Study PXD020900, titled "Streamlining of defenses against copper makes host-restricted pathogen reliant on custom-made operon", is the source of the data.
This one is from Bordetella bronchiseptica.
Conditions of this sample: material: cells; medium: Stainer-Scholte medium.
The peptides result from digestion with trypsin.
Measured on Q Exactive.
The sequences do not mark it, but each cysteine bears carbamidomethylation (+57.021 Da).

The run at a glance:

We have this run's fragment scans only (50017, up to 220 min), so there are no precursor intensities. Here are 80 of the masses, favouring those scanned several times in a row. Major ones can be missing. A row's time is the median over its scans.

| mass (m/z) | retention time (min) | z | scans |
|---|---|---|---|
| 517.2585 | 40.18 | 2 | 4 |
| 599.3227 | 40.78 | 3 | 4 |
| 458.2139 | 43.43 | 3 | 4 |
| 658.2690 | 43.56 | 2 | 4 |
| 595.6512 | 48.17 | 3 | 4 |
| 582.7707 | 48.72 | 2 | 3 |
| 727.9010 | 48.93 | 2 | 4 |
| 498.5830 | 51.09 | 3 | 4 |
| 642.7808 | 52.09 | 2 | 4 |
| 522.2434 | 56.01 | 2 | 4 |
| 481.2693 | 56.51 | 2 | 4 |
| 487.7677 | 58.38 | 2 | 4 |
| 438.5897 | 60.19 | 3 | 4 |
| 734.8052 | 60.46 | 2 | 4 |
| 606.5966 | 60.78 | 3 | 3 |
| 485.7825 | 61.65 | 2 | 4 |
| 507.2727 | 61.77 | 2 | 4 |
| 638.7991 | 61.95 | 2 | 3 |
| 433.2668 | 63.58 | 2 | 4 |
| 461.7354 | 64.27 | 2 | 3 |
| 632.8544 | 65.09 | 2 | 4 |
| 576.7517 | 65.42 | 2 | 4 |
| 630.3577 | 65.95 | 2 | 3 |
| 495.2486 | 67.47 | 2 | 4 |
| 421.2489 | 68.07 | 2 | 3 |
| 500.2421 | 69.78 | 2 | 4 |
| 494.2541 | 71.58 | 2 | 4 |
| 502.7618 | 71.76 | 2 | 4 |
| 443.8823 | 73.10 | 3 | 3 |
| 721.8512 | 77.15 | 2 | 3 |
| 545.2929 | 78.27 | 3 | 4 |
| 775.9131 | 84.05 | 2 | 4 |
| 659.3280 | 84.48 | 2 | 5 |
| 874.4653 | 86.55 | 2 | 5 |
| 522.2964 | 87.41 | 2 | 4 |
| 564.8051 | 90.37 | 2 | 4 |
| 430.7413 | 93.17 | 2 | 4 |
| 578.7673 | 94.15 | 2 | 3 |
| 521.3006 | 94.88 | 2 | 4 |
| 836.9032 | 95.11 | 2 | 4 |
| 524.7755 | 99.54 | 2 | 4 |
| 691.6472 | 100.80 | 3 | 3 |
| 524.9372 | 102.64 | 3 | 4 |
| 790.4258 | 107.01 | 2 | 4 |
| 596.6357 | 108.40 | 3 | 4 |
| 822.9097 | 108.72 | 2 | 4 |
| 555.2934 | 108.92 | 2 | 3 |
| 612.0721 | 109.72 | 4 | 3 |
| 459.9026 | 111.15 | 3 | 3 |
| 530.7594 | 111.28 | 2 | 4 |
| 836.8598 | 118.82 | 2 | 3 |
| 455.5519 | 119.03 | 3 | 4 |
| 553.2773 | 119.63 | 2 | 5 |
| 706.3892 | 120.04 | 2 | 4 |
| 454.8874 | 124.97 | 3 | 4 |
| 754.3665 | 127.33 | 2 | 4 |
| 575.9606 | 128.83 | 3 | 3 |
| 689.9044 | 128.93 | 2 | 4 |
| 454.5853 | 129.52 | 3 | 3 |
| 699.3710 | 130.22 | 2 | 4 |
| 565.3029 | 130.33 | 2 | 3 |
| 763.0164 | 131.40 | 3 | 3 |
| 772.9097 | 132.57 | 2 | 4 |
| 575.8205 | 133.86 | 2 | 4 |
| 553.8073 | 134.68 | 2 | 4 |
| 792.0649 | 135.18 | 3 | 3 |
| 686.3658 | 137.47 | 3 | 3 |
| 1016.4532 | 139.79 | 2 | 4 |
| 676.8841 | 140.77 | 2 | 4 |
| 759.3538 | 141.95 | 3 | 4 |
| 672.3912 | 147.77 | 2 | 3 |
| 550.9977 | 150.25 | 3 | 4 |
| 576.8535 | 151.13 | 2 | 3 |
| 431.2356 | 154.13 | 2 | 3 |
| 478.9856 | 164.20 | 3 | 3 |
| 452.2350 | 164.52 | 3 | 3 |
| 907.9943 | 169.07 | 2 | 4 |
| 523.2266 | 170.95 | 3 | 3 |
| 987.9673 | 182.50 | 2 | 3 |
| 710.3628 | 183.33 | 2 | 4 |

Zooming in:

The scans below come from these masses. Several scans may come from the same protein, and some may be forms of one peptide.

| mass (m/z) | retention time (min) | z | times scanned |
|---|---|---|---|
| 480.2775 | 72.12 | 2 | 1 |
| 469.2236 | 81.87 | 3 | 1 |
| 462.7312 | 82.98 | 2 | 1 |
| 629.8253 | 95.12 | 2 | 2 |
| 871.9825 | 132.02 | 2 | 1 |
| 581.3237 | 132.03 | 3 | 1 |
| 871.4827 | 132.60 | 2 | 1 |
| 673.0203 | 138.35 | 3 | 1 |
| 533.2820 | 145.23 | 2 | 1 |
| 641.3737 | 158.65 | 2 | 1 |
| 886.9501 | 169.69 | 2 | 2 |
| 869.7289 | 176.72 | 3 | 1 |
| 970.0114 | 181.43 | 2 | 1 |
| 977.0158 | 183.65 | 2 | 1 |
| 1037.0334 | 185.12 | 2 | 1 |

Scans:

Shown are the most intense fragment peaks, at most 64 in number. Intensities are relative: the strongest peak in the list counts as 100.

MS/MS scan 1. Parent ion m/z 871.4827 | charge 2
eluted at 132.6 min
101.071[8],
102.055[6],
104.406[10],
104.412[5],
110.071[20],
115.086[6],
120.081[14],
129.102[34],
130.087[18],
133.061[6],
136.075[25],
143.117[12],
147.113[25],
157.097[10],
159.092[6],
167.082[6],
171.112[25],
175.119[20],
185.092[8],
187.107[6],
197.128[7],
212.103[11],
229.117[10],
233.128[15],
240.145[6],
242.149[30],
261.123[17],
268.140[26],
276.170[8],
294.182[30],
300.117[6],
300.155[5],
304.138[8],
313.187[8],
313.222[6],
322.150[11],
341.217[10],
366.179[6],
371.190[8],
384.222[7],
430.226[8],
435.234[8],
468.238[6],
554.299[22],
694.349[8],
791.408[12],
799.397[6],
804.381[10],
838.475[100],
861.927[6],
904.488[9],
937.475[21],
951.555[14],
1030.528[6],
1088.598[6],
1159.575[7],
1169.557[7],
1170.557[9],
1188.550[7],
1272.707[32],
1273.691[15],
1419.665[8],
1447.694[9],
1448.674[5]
Possible identities:
- VAAVEPSHIPPLEQVR (confidence 0.90)
Fragment ions:
- 101.071: immonium Q
- 102.055: immonium E
- 110.071: immonium H
- 143.117: a2+
- 171.112: b2+
- 175.119: y1+
- 242.149: b3+
- 300.155: internal AVE
- 304.138: internal PSH-H2O
- 313.222: a4+
- 322.150: internal PSH
- 341.217: b4+
- 371.190: internal LEQ
- 435.234: internal PSHI
- 791.408: b8+
- 838.475: y7+
- 904.488: b9+
- 951.555: y8+
- 1272.707: y11+

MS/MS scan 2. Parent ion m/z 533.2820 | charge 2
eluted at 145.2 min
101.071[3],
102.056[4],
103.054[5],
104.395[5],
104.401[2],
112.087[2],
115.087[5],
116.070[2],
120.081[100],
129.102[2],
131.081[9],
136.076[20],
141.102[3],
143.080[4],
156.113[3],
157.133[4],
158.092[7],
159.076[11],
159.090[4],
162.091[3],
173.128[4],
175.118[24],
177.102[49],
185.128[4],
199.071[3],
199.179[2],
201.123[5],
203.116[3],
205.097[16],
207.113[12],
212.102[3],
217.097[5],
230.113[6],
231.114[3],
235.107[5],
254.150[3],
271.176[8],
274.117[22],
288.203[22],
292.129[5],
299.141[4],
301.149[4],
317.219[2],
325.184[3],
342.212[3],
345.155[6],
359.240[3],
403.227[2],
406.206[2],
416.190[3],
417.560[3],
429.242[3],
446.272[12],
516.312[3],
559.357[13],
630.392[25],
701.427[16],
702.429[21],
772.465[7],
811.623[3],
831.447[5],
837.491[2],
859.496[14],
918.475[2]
Possible identities:
- FSESVLDIR (confidence 0.99)
Fragment ions:
- 102.056: immonium E
- 112.087: immonium R-NH3
- 120.081: immonium F
- 158.092: y1-NH3+
- 175.118: y1+
- 207.113: a2+
- 217.097: b2-H2O+
- 235.107: b2+
- 271.176: y2-NH3+
- 288.203: y2+
- 403.227: y3+
- 516.312: y4+
- 831.447: y7+
- 918.475: y8+

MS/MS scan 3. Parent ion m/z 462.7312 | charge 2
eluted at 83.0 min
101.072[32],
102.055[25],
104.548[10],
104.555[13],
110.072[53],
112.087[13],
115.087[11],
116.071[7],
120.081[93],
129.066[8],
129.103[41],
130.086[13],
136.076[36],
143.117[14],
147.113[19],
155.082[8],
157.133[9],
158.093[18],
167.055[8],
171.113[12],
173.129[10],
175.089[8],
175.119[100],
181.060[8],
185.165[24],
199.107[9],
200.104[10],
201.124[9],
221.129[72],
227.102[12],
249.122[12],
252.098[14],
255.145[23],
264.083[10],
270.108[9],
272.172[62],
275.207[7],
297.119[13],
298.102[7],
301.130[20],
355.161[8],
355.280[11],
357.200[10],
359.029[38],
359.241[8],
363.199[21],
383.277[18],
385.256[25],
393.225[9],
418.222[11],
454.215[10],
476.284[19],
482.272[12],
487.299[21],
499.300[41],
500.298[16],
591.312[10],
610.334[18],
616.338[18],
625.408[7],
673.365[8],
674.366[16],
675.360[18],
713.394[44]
Possible identities:
- [Gln->pyro-Glu]-QDAQNLPR (confidence 0.99)
Fragment ions:
- 101.072: immonium Q
- 112.087: immonium R-NH3
- 158.093: y1-NH3+
- 175.119: y1+
- 255.145: y2-NH3+
- 270.108: a3+
- 272.172: y2+
- 298.102: b3+
- 385.256: y3+
- 454.215: precursor-NH3++
- 482.272: y4-NH3+
- 499.300: y4+
- 610.334: y5-NH3+
Probably co-isolated: LVPEQIAR, 2+, precursor 463.28. Ions: y3+ 359.241, y4+ 487.299, y5+ 616.338, y6+ 713.394

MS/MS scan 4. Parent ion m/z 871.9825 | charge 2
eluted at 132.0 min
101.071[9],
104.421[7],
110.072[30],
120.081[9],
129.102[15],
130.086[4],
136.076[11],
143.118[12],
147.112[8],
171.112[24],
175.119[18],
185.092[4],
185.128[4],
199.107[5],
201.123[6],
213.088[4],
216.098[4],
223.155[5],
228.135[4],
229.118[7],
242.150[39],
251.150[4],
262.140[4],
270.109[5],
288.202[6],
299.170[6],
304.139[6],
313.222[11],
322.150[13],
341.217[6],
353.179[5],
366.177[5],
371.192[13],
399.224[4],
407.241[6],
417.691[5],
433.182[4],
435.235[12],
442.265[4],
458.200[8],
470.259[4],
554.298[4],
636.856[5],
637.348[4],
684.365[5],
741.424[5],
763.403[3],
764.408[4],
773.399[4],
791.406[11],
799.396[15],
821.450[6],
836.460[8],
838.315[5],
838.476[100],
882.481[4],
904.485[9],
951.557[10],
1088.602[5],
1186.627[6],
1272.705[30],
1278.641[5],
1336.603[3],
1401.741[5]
Possible identities:
- VAAVEPSHIPPLEQVR picked at isotope +1 (confidence 0.99)
Fragment ions:
- 101.071: immonium Q
- 110.072: immonium H
- 143.118: a2+
- 171.112: b2+
- 175.119: y1+
- 185.092: internal PS
- 201.123: internal VE-CO
- 223.155: internal HI-CO
- 228.135: internal QV
- 229.118: internal VE
- 242.150: b3+
- 251.150: internal HI
- 304.139: internal PSH-H2O
- 313.222: a4+
- 322.150: internal PSH
- 341.217: b4+
- 353.179: internal LEQ-H2O
- 371.192: internal LEQ
- 435.235: internal PSHI
- 442.265: a5+
- 470.259: b5+
- 636.856: y11++
- 741.424: y6+
- 763.403: a8+
- 764.408: a8+ iso1
- 773.399: b8-H2O+
- 791.406: b8+
- 821.450: y7-NH3+
- 838.476: y7+
- 904.485: b9+
- 951.557: y8+
- 1272.705: y11+
- 1401.741: y12+

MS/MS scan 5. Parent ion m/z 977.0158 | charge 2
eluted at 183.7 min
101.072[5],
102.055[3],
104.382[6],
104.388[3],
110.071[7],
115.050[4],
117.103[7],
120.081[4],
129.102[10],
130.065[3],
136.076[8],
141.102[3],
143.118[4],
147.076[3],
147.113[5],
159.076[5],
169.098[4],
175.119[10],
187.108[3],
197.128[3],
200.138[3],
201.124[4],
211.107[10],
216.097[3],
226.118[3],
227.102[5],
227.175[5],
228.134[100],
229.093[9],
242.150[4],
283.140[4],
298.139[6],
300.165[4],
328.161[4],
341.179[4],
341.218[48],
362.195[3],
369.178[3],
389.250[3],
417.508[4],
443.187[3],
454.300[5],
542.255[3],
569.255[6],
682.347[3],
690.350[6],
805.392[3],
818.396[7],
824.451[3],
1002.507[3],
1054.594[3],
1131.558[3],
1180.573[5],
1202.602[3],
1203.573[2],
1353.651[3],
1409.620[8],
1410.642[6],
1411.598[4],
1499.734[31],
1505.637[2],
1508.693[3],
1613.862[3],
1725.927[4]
Possible identities:
- VQILPEAAEAIKGD[Methyl]AQSAAG (confidence 0.25)
- VQILPEAAEAIK[Methyl]GDAQSAAG (confidence 0.15)
Positional isomers that this scan does not fully resolve.
Fragment ions for the leading candidate:
- 101.072: immonium Q
- 102.055: immonium E
- 147.076: y2+
- 159.076: internal SA
- 200.138: a2+
- 211.107: b2-NH3+
- 216.097: internal QS
- 227.102: internal PE
- 227.175: internal IL
- 228.134: b2+
- 242.150: internal QI
- 298.139: internal PEA
- 341.218: b3+
- 369.178: internal PEAA
- 454.300: b4+
- 569.255: internal PEAAEA
- 818.396: y9+
- 1002.507: y11+
- 1131.558: y12+
- 1202.602: y13+
- 1499.734: y16+

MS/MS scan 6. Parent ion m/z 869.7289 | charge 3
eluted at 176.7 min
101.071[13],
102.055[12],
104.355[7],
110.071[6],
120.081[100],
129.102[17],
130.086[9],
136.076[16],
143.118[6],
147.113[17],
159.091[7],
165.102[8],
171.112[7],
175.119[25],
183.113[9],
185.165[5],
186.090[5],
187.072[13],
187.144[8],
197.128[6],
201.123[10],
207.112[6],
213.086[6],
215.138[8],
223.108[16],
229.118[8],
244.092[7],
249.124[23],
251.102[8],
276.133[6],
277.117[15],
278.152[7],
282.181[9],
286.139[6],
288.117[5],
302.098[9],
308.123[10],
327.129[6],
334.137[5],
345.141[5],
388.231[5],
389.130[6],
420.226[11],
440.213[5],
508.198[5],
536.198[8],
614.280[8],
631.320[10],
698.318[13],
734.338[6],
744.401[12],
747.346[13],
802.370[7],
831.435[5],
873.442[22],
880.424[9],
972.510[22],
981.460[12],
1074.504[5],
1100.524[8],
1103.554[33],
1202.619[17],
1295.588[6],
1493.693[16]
Possible identities: not identified

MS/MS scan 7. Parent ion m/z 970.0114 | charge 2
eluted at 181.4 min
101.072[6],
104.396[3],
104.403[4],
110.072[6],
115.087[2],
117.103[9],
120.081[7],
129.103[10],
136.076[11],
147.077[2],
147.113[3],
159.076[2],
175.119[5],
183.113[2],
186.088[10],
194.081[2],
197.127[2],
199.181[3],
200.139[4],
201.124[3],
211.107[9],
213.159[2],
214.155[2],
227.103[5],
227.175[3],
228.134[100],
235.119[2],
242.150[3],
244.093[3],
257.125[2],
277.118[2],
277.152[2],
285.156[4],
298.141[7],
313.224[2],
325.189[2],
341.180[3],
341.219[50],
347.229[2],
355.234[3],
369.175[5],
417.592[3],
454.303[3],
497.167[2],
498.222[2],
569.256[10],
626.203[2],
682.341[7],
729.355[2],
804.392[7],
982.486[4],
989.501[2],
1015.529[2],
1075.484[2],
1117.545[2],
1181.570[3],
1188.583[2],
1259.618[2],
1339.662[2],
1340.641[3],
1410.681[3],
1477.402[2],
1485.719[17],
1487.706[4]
Possible identities:
- VQILPEAAEAIKGDAQSAAG (confidence 0.90)
Fragment ions:
- 101.072: immonium Q
- 147.077: y2+
- 159.076: internal SA
- 199.181: internal IL-CO
- 200.139: a2+
- 211.107: b2-NH3+
- 214.155: internal QI-CO
- 227.103: internal PE
- 227.175: internal IL
- 228.134: b2+
- 242.150: internal QI
- 244.093: internal GDA
- 298.141: internal PEA
- 313.224: a3+
- 341.219: b3+
- 355.234: internal QIL
- 369.175: internal PEAA
- 454.303: b4+
- 498.222: internal PEAAE
- 569.256: internal PEAAEA
- 804.392: y9+
- 1117.545: y12+
- 1188.583: y13+
- 1259.618: y14+
- 1485.719: y16+

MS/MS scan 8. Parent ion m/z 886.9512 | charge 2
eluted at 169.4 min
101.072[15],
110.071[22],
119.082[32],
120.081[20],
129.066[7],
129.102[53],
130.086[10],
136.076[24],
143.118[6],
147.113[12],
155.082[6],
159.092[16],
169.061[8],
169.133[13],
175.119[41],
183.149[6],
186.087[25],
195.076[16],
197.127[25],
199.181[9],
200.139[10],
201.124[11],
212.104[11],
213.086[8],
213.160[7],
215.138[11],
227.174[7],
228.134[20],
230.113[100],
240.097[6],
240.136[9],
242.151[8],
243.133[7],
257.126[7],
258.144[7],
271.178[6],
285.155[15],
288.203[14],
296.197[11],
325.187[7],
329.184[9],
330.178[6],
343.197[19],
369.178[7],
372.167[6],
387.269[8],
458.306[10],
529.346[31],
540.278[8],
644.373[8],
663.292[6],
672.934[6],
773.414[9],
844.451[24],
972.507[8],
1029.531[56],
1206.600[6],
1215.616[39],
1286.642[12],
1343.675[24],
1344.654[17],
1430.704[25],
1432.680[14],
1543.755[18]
Possible identities:
- TQLSGAWGQAEDAAVLR (confidence 0.99)
Fragment ions:
- 101.072: immonium Q
- 129.066: internal GA
- 159.092: immonium W
- 175.119: y1+
- 186.087: internal GQ
- 201.124: internal LS
- 212.104: b2-H2O+
- 213.086: b2-NH3+
- 213.160: internal VL
- 230.113: b2+
- 240.136: internal LSG-H2O
- 242.151: internal QL
- 257.126: internal GQA
- 258.144: internal LSG
- 271.178: y2-NH3+
- 288.203: y2+
- 325.187: b3-H2O+
- 329.184: internal QLS
- 343.197: b3+
- 372.167: internal WGQ
- 387.269: y3+
- 458.306: y4+
- 529.346: y5+
- 540.278: b6-H2O+
- 644.373: y6+
- 773.414: y7+
- 844.451: y8+
- 972.507: y9+
- 1029.531: y10+
- 1215.616: y11+
- 1286.642: y12+
- 1343.675: y13+
- 1430.704: y14+

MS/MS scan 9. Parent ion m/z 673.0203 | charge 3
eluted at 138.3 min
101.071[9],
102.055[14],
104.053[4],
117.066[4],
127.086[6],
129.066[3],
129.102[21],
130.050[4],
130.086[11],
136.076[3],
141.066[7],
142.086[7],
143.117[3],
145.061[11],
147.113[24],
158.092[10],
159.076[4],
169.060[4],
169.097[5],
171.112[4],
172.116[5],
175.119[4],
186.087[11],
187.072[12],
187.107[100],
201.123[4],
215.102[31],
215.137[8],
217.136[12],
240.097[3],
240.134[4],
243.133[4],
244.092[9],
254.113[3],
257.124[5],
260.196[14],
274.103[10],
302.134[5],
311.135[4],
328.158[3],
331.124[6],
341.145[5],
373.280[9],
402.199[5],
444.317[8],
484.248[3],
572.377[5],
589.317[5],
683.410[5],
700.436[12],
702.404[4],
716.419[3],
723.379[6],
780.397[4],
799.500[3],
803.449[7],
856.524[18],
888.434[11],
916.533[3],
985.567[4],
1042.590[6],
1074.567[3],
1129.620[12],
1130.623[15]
Possible identities:
- IEKVEAGQSTEQDLDLLK picked at isotope +1 (confidence 0.85)
Fragment ions:
- 101.071: immonium Q
- 102.055: immonium E
- 129.102: y1-H2O+
- 130.086: y1-NH3+
- 147.113: y1+
- 215.137: a2+
- 243.133: b2+
- 260.196: y2+
- 373.280: y3+
- 716.419: y6+
- 1074.567: y9+

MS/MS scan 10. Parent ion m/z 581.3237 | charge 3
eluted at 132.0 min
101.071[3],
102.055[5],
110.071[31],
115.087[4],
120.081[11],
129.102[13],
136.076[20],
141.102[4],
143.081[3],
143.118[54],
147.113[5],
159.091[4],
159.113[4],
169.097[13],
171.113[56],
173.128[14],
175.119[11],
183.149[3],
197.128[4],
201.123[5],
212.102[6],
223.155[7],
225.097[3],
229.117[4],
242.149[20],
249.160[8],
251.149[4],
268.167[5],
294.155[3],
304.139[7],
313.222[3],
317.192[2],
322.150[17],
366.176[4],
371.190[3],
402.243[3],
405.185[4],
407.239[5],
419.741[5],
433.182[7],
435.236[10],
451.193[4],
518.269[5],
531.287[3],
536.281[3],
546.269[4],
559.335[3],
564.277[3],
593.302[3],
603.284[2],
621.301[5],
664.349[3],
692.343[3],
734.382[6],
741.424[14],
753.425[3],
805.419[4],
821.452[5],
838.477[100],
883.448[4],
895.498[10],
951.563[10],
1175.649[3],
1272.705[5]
The same neutral mass as scan 1, at another charge. Shared peaks include that scan's b2+, b3+, y1+, y7+, y8+ and y11+.
Possible identities:
- VAAVEPSHIPPLEQVR (confidence 0.99)
Fragment ions:
- 101.071: immonium Q
- 102.055: immonium E
- 110.071: immonium H
- 115.087: internal AA-CO
- 143.081: internal AA
- 143.118: a2+
- 171.113: b2+
- 175.119: y1+
- 201.123: internal VE-CO
- 223.155: internal HI-CO
- 225.097: internal SH
- 229.117: internal VE
- 242.149: b3+
- 251.149: internal HI
- 304.139: internal PSH-H2O
- 322.150: internal PSH
- 371.190: internal LEQ
- 402.243: y3+
- 419.741: y7++
- 435.236: internal PSHI
- 451.193: internal EPSH
- 531.287: y4+
- 741.424: y6+
- 821.452: y7-NH3+
- 838.477: y7+
- 951.563: y8+
- 1175.649: y10+
- 1272.705: y11+

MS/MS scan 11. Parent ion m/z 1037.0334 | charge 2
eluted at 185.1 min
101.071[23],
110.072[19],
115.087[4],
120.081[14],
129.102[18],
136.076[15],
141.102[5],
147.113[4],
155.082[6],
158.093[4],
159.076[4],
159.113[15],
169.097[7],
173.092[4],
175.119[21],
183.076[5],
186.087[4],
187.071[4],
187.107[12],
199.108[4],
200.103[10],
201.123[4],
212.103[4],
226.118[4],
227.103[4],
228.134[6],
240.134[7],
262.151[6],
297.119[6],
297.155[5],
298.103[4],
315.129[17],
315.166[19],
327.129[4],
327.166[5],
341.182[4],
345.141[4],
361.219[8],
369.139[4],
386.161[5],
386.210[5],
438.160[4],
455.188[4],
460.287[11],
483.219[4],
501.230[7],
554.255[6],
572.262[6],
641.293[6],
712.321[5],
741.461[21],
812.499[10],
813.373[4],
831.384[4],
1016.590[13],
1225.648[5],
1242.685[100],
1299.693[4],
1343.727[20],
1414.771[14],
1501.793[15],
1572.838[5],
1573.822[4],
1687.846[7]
Possible identities:
- SVQADASATPEGFAPAIVVSR (confidence 0.99)
Fragment ions:
- 101.071: immonium Q
- 120.081: immonium F
- 155.082: internal AT-H2O
- 158.093: y1-NH3+
- 159.076: internal AS
- 159.113: a2+
- 169.097: b2-H2O+
- 173.092: internal AT
- 175.119: y1+
- 187.071: internal AD
- 187.107: b2+
- 199.108: internal TP
- 200.103: internal QA
- 227.103: internal PE
- 228.134: internal VQ
- 240.134: internal APA
- 262.151: y2+
- 297.155: b3-H2O+
- 315.129: internal QAD
- 315.166: b3+
- 345.141: internal ADAS
- 361.219: y3+
- 460.287: y4+
- 483.219: b5-H2O+
- 501.230: b5+
- 554.255: b6-H2O+
- 572.262: b6+
- 641.293: b7-H2O+
- 712.321: b8-H2O+
- 741.461: y7+
- 812.499: y8+
- 813.373: b9-H2O+
- 831.384: b9+
- 1016.590: y10+
- 1225.648: y12-NH3+
- 1242.685: y12+
- 1343.727: y13+
- 1414.771: y14+
- 1501.793: y15+
- 1572.838: y16+

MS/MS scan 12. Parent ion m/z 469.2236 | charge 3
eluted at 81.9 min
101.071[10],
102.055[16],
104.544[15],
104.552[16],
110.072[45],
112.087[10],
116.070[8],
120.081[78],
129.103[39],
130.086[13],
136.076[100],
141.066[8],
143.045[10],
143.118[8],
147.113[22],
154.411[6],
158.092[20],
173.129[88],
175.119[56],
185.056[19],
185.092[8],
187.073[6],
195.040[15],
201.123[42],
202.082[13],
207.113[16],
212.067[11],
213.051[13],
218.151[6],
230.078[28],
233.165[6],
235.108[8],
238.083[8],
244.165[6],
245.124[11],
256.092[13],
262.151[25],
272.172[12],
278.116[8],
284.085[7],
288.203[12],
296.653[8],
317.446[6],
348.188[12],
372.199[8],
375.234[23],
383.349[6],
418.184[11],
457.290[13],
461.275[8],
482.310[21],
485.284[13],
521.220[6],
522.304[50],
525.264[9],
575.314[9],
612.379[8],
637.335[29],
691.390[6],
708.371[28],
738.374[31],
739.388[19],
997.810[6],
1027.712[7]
Possible identities: no reliable match

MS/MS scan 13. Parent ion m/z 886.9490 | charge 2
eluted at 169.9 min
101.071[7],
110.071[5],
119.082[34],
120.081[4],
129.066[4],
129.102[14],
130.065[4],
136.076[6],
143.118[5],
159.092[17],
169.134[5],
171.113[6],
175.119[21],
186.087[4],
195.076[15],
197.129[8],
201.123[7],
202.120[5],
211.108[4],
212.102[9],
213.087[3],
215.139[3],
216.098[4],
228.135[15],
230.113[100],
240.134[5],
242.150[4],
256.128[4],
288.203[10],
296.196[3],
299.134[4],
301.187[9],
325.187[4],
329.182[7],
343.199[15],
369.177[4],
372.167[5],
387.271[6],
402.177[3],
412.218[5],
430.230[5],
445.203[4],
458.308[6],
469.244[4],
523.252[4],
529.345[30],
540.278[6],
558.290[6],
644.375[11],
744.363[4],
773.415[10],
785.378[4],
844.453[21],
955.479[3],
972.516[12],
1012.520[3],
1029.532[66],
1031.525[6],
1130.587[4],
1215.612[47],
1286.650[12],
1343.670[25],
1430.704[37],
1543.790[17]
Same precursor as scan 8. Shared peaks include that scan's y7+, y8+, y9+, y10+, y11+, y12+, y13+ and y14+.
Possible identities:
- TQLSGAWGQAEDAAVLR (confidence 0.99)
Fragment ions:
- 101.071: immonium Q
- 129.066: internal GA
- 143.118: internal AV-CO
- 159.092: immonium W
- 171.113: internal AV
- 175.119: y1+
- 186.087: internal GQ
- 201.123: internal LS
- 202.120: a2+
- 212.102: b2-H2O+
- 213.087: b2-NH3+
- 216.098: internal SGA
- 230.113: b2+
- 242.150: internal QL
- 288.203: y2+
- 325.187: b3-H2O+
- 329.182: internal QLS
- 343.199: b3+
- 372.167: internal WGQ
- 387.271: y3+
- 402.177: internal SGAW
- 412.218: b4-H2O+
- 430.230: b4+
- 458.308: y4+
- 469.244: b5-H2O+
- 529.345: y5+
- 540.278: b6-H2O+
- 558.290: b6+
- 644.375: y6+
- 744.363: b7+
- 773.415: y7+
- 844.453: y8+
- 955.479: y9-NH3+
- 972.516: y9+
- 1029.532: y10+
- 1215.612: y11+
- 1286.650: y12+
- 1343.670: y13+
- 1430.704: y14+
- 1543.790: y15+

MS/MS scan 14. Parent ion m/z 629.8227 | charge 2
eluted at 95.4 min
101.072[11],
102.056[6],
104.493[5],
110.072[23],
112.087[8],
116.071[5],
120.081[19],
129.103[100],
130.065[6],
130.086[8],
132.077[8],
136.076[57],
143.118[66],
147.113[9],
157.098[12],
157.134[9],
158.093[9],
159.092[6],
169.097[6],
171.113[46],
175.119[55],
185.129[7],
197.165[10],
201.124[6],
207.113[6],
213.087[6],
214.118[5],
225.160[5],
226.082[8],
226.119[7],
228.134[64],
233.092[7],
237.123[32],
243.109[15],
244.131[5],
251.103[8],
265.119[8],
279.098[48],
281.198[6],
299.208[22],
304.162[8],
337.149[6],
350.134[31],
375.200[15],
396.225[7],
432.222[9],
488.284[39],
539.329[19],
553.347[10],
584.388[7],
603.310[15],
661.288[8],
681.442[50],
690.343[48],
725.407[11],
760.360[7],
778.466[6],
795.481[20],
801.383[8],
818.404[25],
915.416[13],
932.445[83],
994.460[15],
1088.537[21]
Possible identities:
- GLGVNQSDLAER (confidence 0.99)
Fragment ions:
- 101.072: immonium Q
- 102.056: immonium E
- 112.087: immonium R-NH3
- 129.103: internal GV-CO
- 143.118: a2+
- 157.098: internal GV
- 157.134: internal LA-CO
- 158.093: y1-NH3+
- 171.113: b2+
- 175.119: y1+
- 185.129: internal LA
- 214.118: internal VN
- 228.134: b3+
- 243.109: internal NQ
- 304.162: y2+
- 375.200: y3+
- 488.284: y4+
- 603.310: y5+
- 690.343: y6+
- 818.404: y7+
- 915.416: y8-NH3+
- 932.445: y8+
- 1088.537: y10+
Probably co-isolated: YDALNPPALRK, 2+, precursor 629.35. Ions: y1+ 147.113, b2+ 279.098, b3+ 350.134, y5+ 584.388, y6+ 681.442, y7+ 795.481

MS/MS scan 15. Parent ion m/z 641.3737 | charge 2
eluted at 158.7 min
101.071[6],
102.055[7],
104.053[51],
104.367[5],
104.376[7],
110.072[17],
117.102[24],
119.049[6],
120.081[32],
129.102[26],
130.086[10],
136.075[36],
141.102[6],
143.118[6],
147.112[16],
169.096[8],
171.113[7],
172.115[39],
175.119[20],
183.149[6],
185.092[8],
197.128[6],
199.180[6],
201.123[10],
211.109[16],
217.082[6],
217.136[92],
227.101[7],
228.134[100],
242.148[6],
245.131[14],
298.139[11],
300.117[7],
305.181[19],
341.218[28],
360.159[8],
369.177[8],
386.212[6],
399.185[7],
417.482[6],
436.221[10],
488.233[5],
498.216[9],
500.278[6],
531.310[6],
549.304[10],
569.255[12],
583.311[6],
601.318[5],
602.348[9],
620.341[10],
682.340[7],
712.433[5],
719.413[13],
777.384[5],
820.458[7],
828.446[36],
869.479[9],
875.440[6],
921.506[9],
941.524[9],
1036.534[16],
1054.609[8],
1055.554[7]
Compared with scan 7, the neutral mass is about 657.28 Da lighter. The peaks in common include that scan's b2+ and b3+. Shifted by that mass: scan 7's y9+ to 147.112 (y1+ here), y13+ to 531.310 (y5+ here), y14+ to 602.348 (y6+ here), y16+ to 828.446 (y8+ here).
Possible identities:
- VQILPEAAEAIK (confidence 0.99)
Fragment ions:
- 101.071: immonium Q
- 102.055: immonium E
- 129.102: y1-H2O+
- 130.086: y1-NH3+
- 147.112: y1+
- 211.109: b2-NH3+
- 228.134: b2+
- 298.139: internal PEA
- 341.218: b3+
- 369.177: internal PEAA
- 498.216: internal PEAAE
- 531.310: y5+
- 569.255: internal PEAAEA
- 602.348: y6+
- 828.446: y8+
- 941.524: y9+
- 1054.609: y10+
Probably co-isolated: MLDTTVALMSAK, 2+, precursor 640.83. Ions: b2+ 245.131, y3+ 305.181, b3+ 360.159, y4+ 436.221, y5+ 549.304, y6+ 620.341, y7+ 719.413, y8+ 820.458, y9+ 921.506, y10+ 1036.534

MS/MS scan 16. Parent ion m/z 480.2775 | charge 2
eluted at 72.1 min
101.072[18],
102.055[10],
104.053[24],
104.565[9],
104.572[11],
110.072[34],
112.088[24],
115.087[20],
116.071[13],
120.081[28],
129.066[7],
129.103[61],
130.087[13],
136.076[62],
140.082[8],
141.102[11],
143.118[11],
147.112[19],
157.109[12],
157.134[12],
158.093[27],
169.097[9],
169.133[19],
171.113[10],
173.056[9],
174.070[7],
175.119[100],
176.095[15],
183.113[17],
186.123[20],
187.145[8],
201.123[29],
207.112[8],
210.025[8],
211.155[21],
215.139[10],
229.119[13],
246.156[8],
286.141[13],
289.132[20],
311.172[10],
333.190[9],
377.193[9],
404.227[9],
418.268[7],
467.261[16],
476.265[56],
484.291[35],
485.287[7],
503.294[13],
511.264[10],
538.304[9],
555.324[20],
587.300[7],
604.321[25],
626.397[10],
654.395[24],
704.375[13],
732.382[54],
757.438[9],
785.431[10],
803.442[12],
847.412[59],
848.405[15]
Possible identities:
- RVLDAVMR (confidence 0.99)
Fragment ions:
- 104.053: immonium M
- 112.088: immonium R-NH3
- 157.109: y1-H2O+
- 158.093: y1-NH3+
- 175.119: y1+
- 289.132: y2-NH3+
- 467.261: b4-NH3+
- 476.265: y4+
- 484.291: b4+
- 538.304: b5-NH3+
- 555.324: b5+
- 626.397: a6+
- 654.395: b6+
- 704.375: y6+
- 757.438: a7+
- 785.431: b7+
- 803.442: y7+
Probably co-isolated: IDGAQVMAR, 2+, precursor 480.75. Ions: b2+ 229.119, y2+ 246.156, b3+ 286.141, y3+ 377.193, y5+ 604.321, y7+ 732.382, y8+ 847.412

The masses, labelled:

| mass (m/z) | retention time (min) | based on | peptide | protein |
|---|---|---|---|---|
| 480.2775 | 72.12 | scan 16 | RVLDAVMR | ppiD |
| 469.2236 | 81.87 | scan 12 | unassigned | - |
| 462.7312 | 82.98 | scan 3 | [Gln->pyro-Glu]-QDAQNLPR | ppiD |
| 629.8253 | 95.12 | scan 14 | GLGVNQSDLAER | Tol-pal system-associated acyl-CoA thioesterase (A0ABR4RJ10) |
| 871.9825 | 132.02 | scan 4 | VAAVEPSHIPPLEQVR picked at isotope +1 | ppiD |
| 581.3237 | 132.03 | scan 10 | VAAVEPSHIPPLEQVR | ppiD |
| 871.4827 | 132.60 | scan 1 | VAAVEPSHIPPLEQVR | ppiD |
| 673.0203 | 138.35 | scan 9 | IEKVEAGQSTEQDLDLLK picked at isotope +1 | ppiD |
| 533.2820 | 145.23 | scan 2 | FSESVLDIR | Tol-pal system-associated acyl-CoA thioesterase (A0ABR4RJ10) |
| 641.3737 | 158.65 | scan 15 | VQILPEAAEAIK | ppiD |
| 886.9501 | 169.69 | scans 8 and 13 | TQLSGAWGQAEDAAVLR | ppiD |
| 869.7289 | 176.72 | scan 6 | unassigned | - |
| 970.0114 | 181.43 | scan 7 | VQILPEAAEAIKGDAQSAAG | ppiD |
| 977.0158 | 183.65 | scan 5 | VQILPEAAEAIKGD[Methyl]AQSAAG (only a guess) | ppiD, if the peptide is right |
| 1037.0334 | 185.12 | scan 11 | SVQADASATPEGFAPAIVVSR | ppiD |

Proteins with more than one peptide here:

- Scans 1, 3, 4, 7, 8, 9, 10, 11, 13, 15 and 16: 8 peptides of Periplasmic chaperone PpiD (ppiD, A0A0H3LNN8). These scans cover residues 510-525, 551-587, 610-644 and 652-671 of its 671 residues. Scan 5 may belong here too.
- Scans 2 and 14: 2 peptides of Tol-pal system-associated acyl-CoA thioesterase (L490_4053, A0ABR4RJ10). These scans cover residues 6-14 and 45-56 of its 142 residues.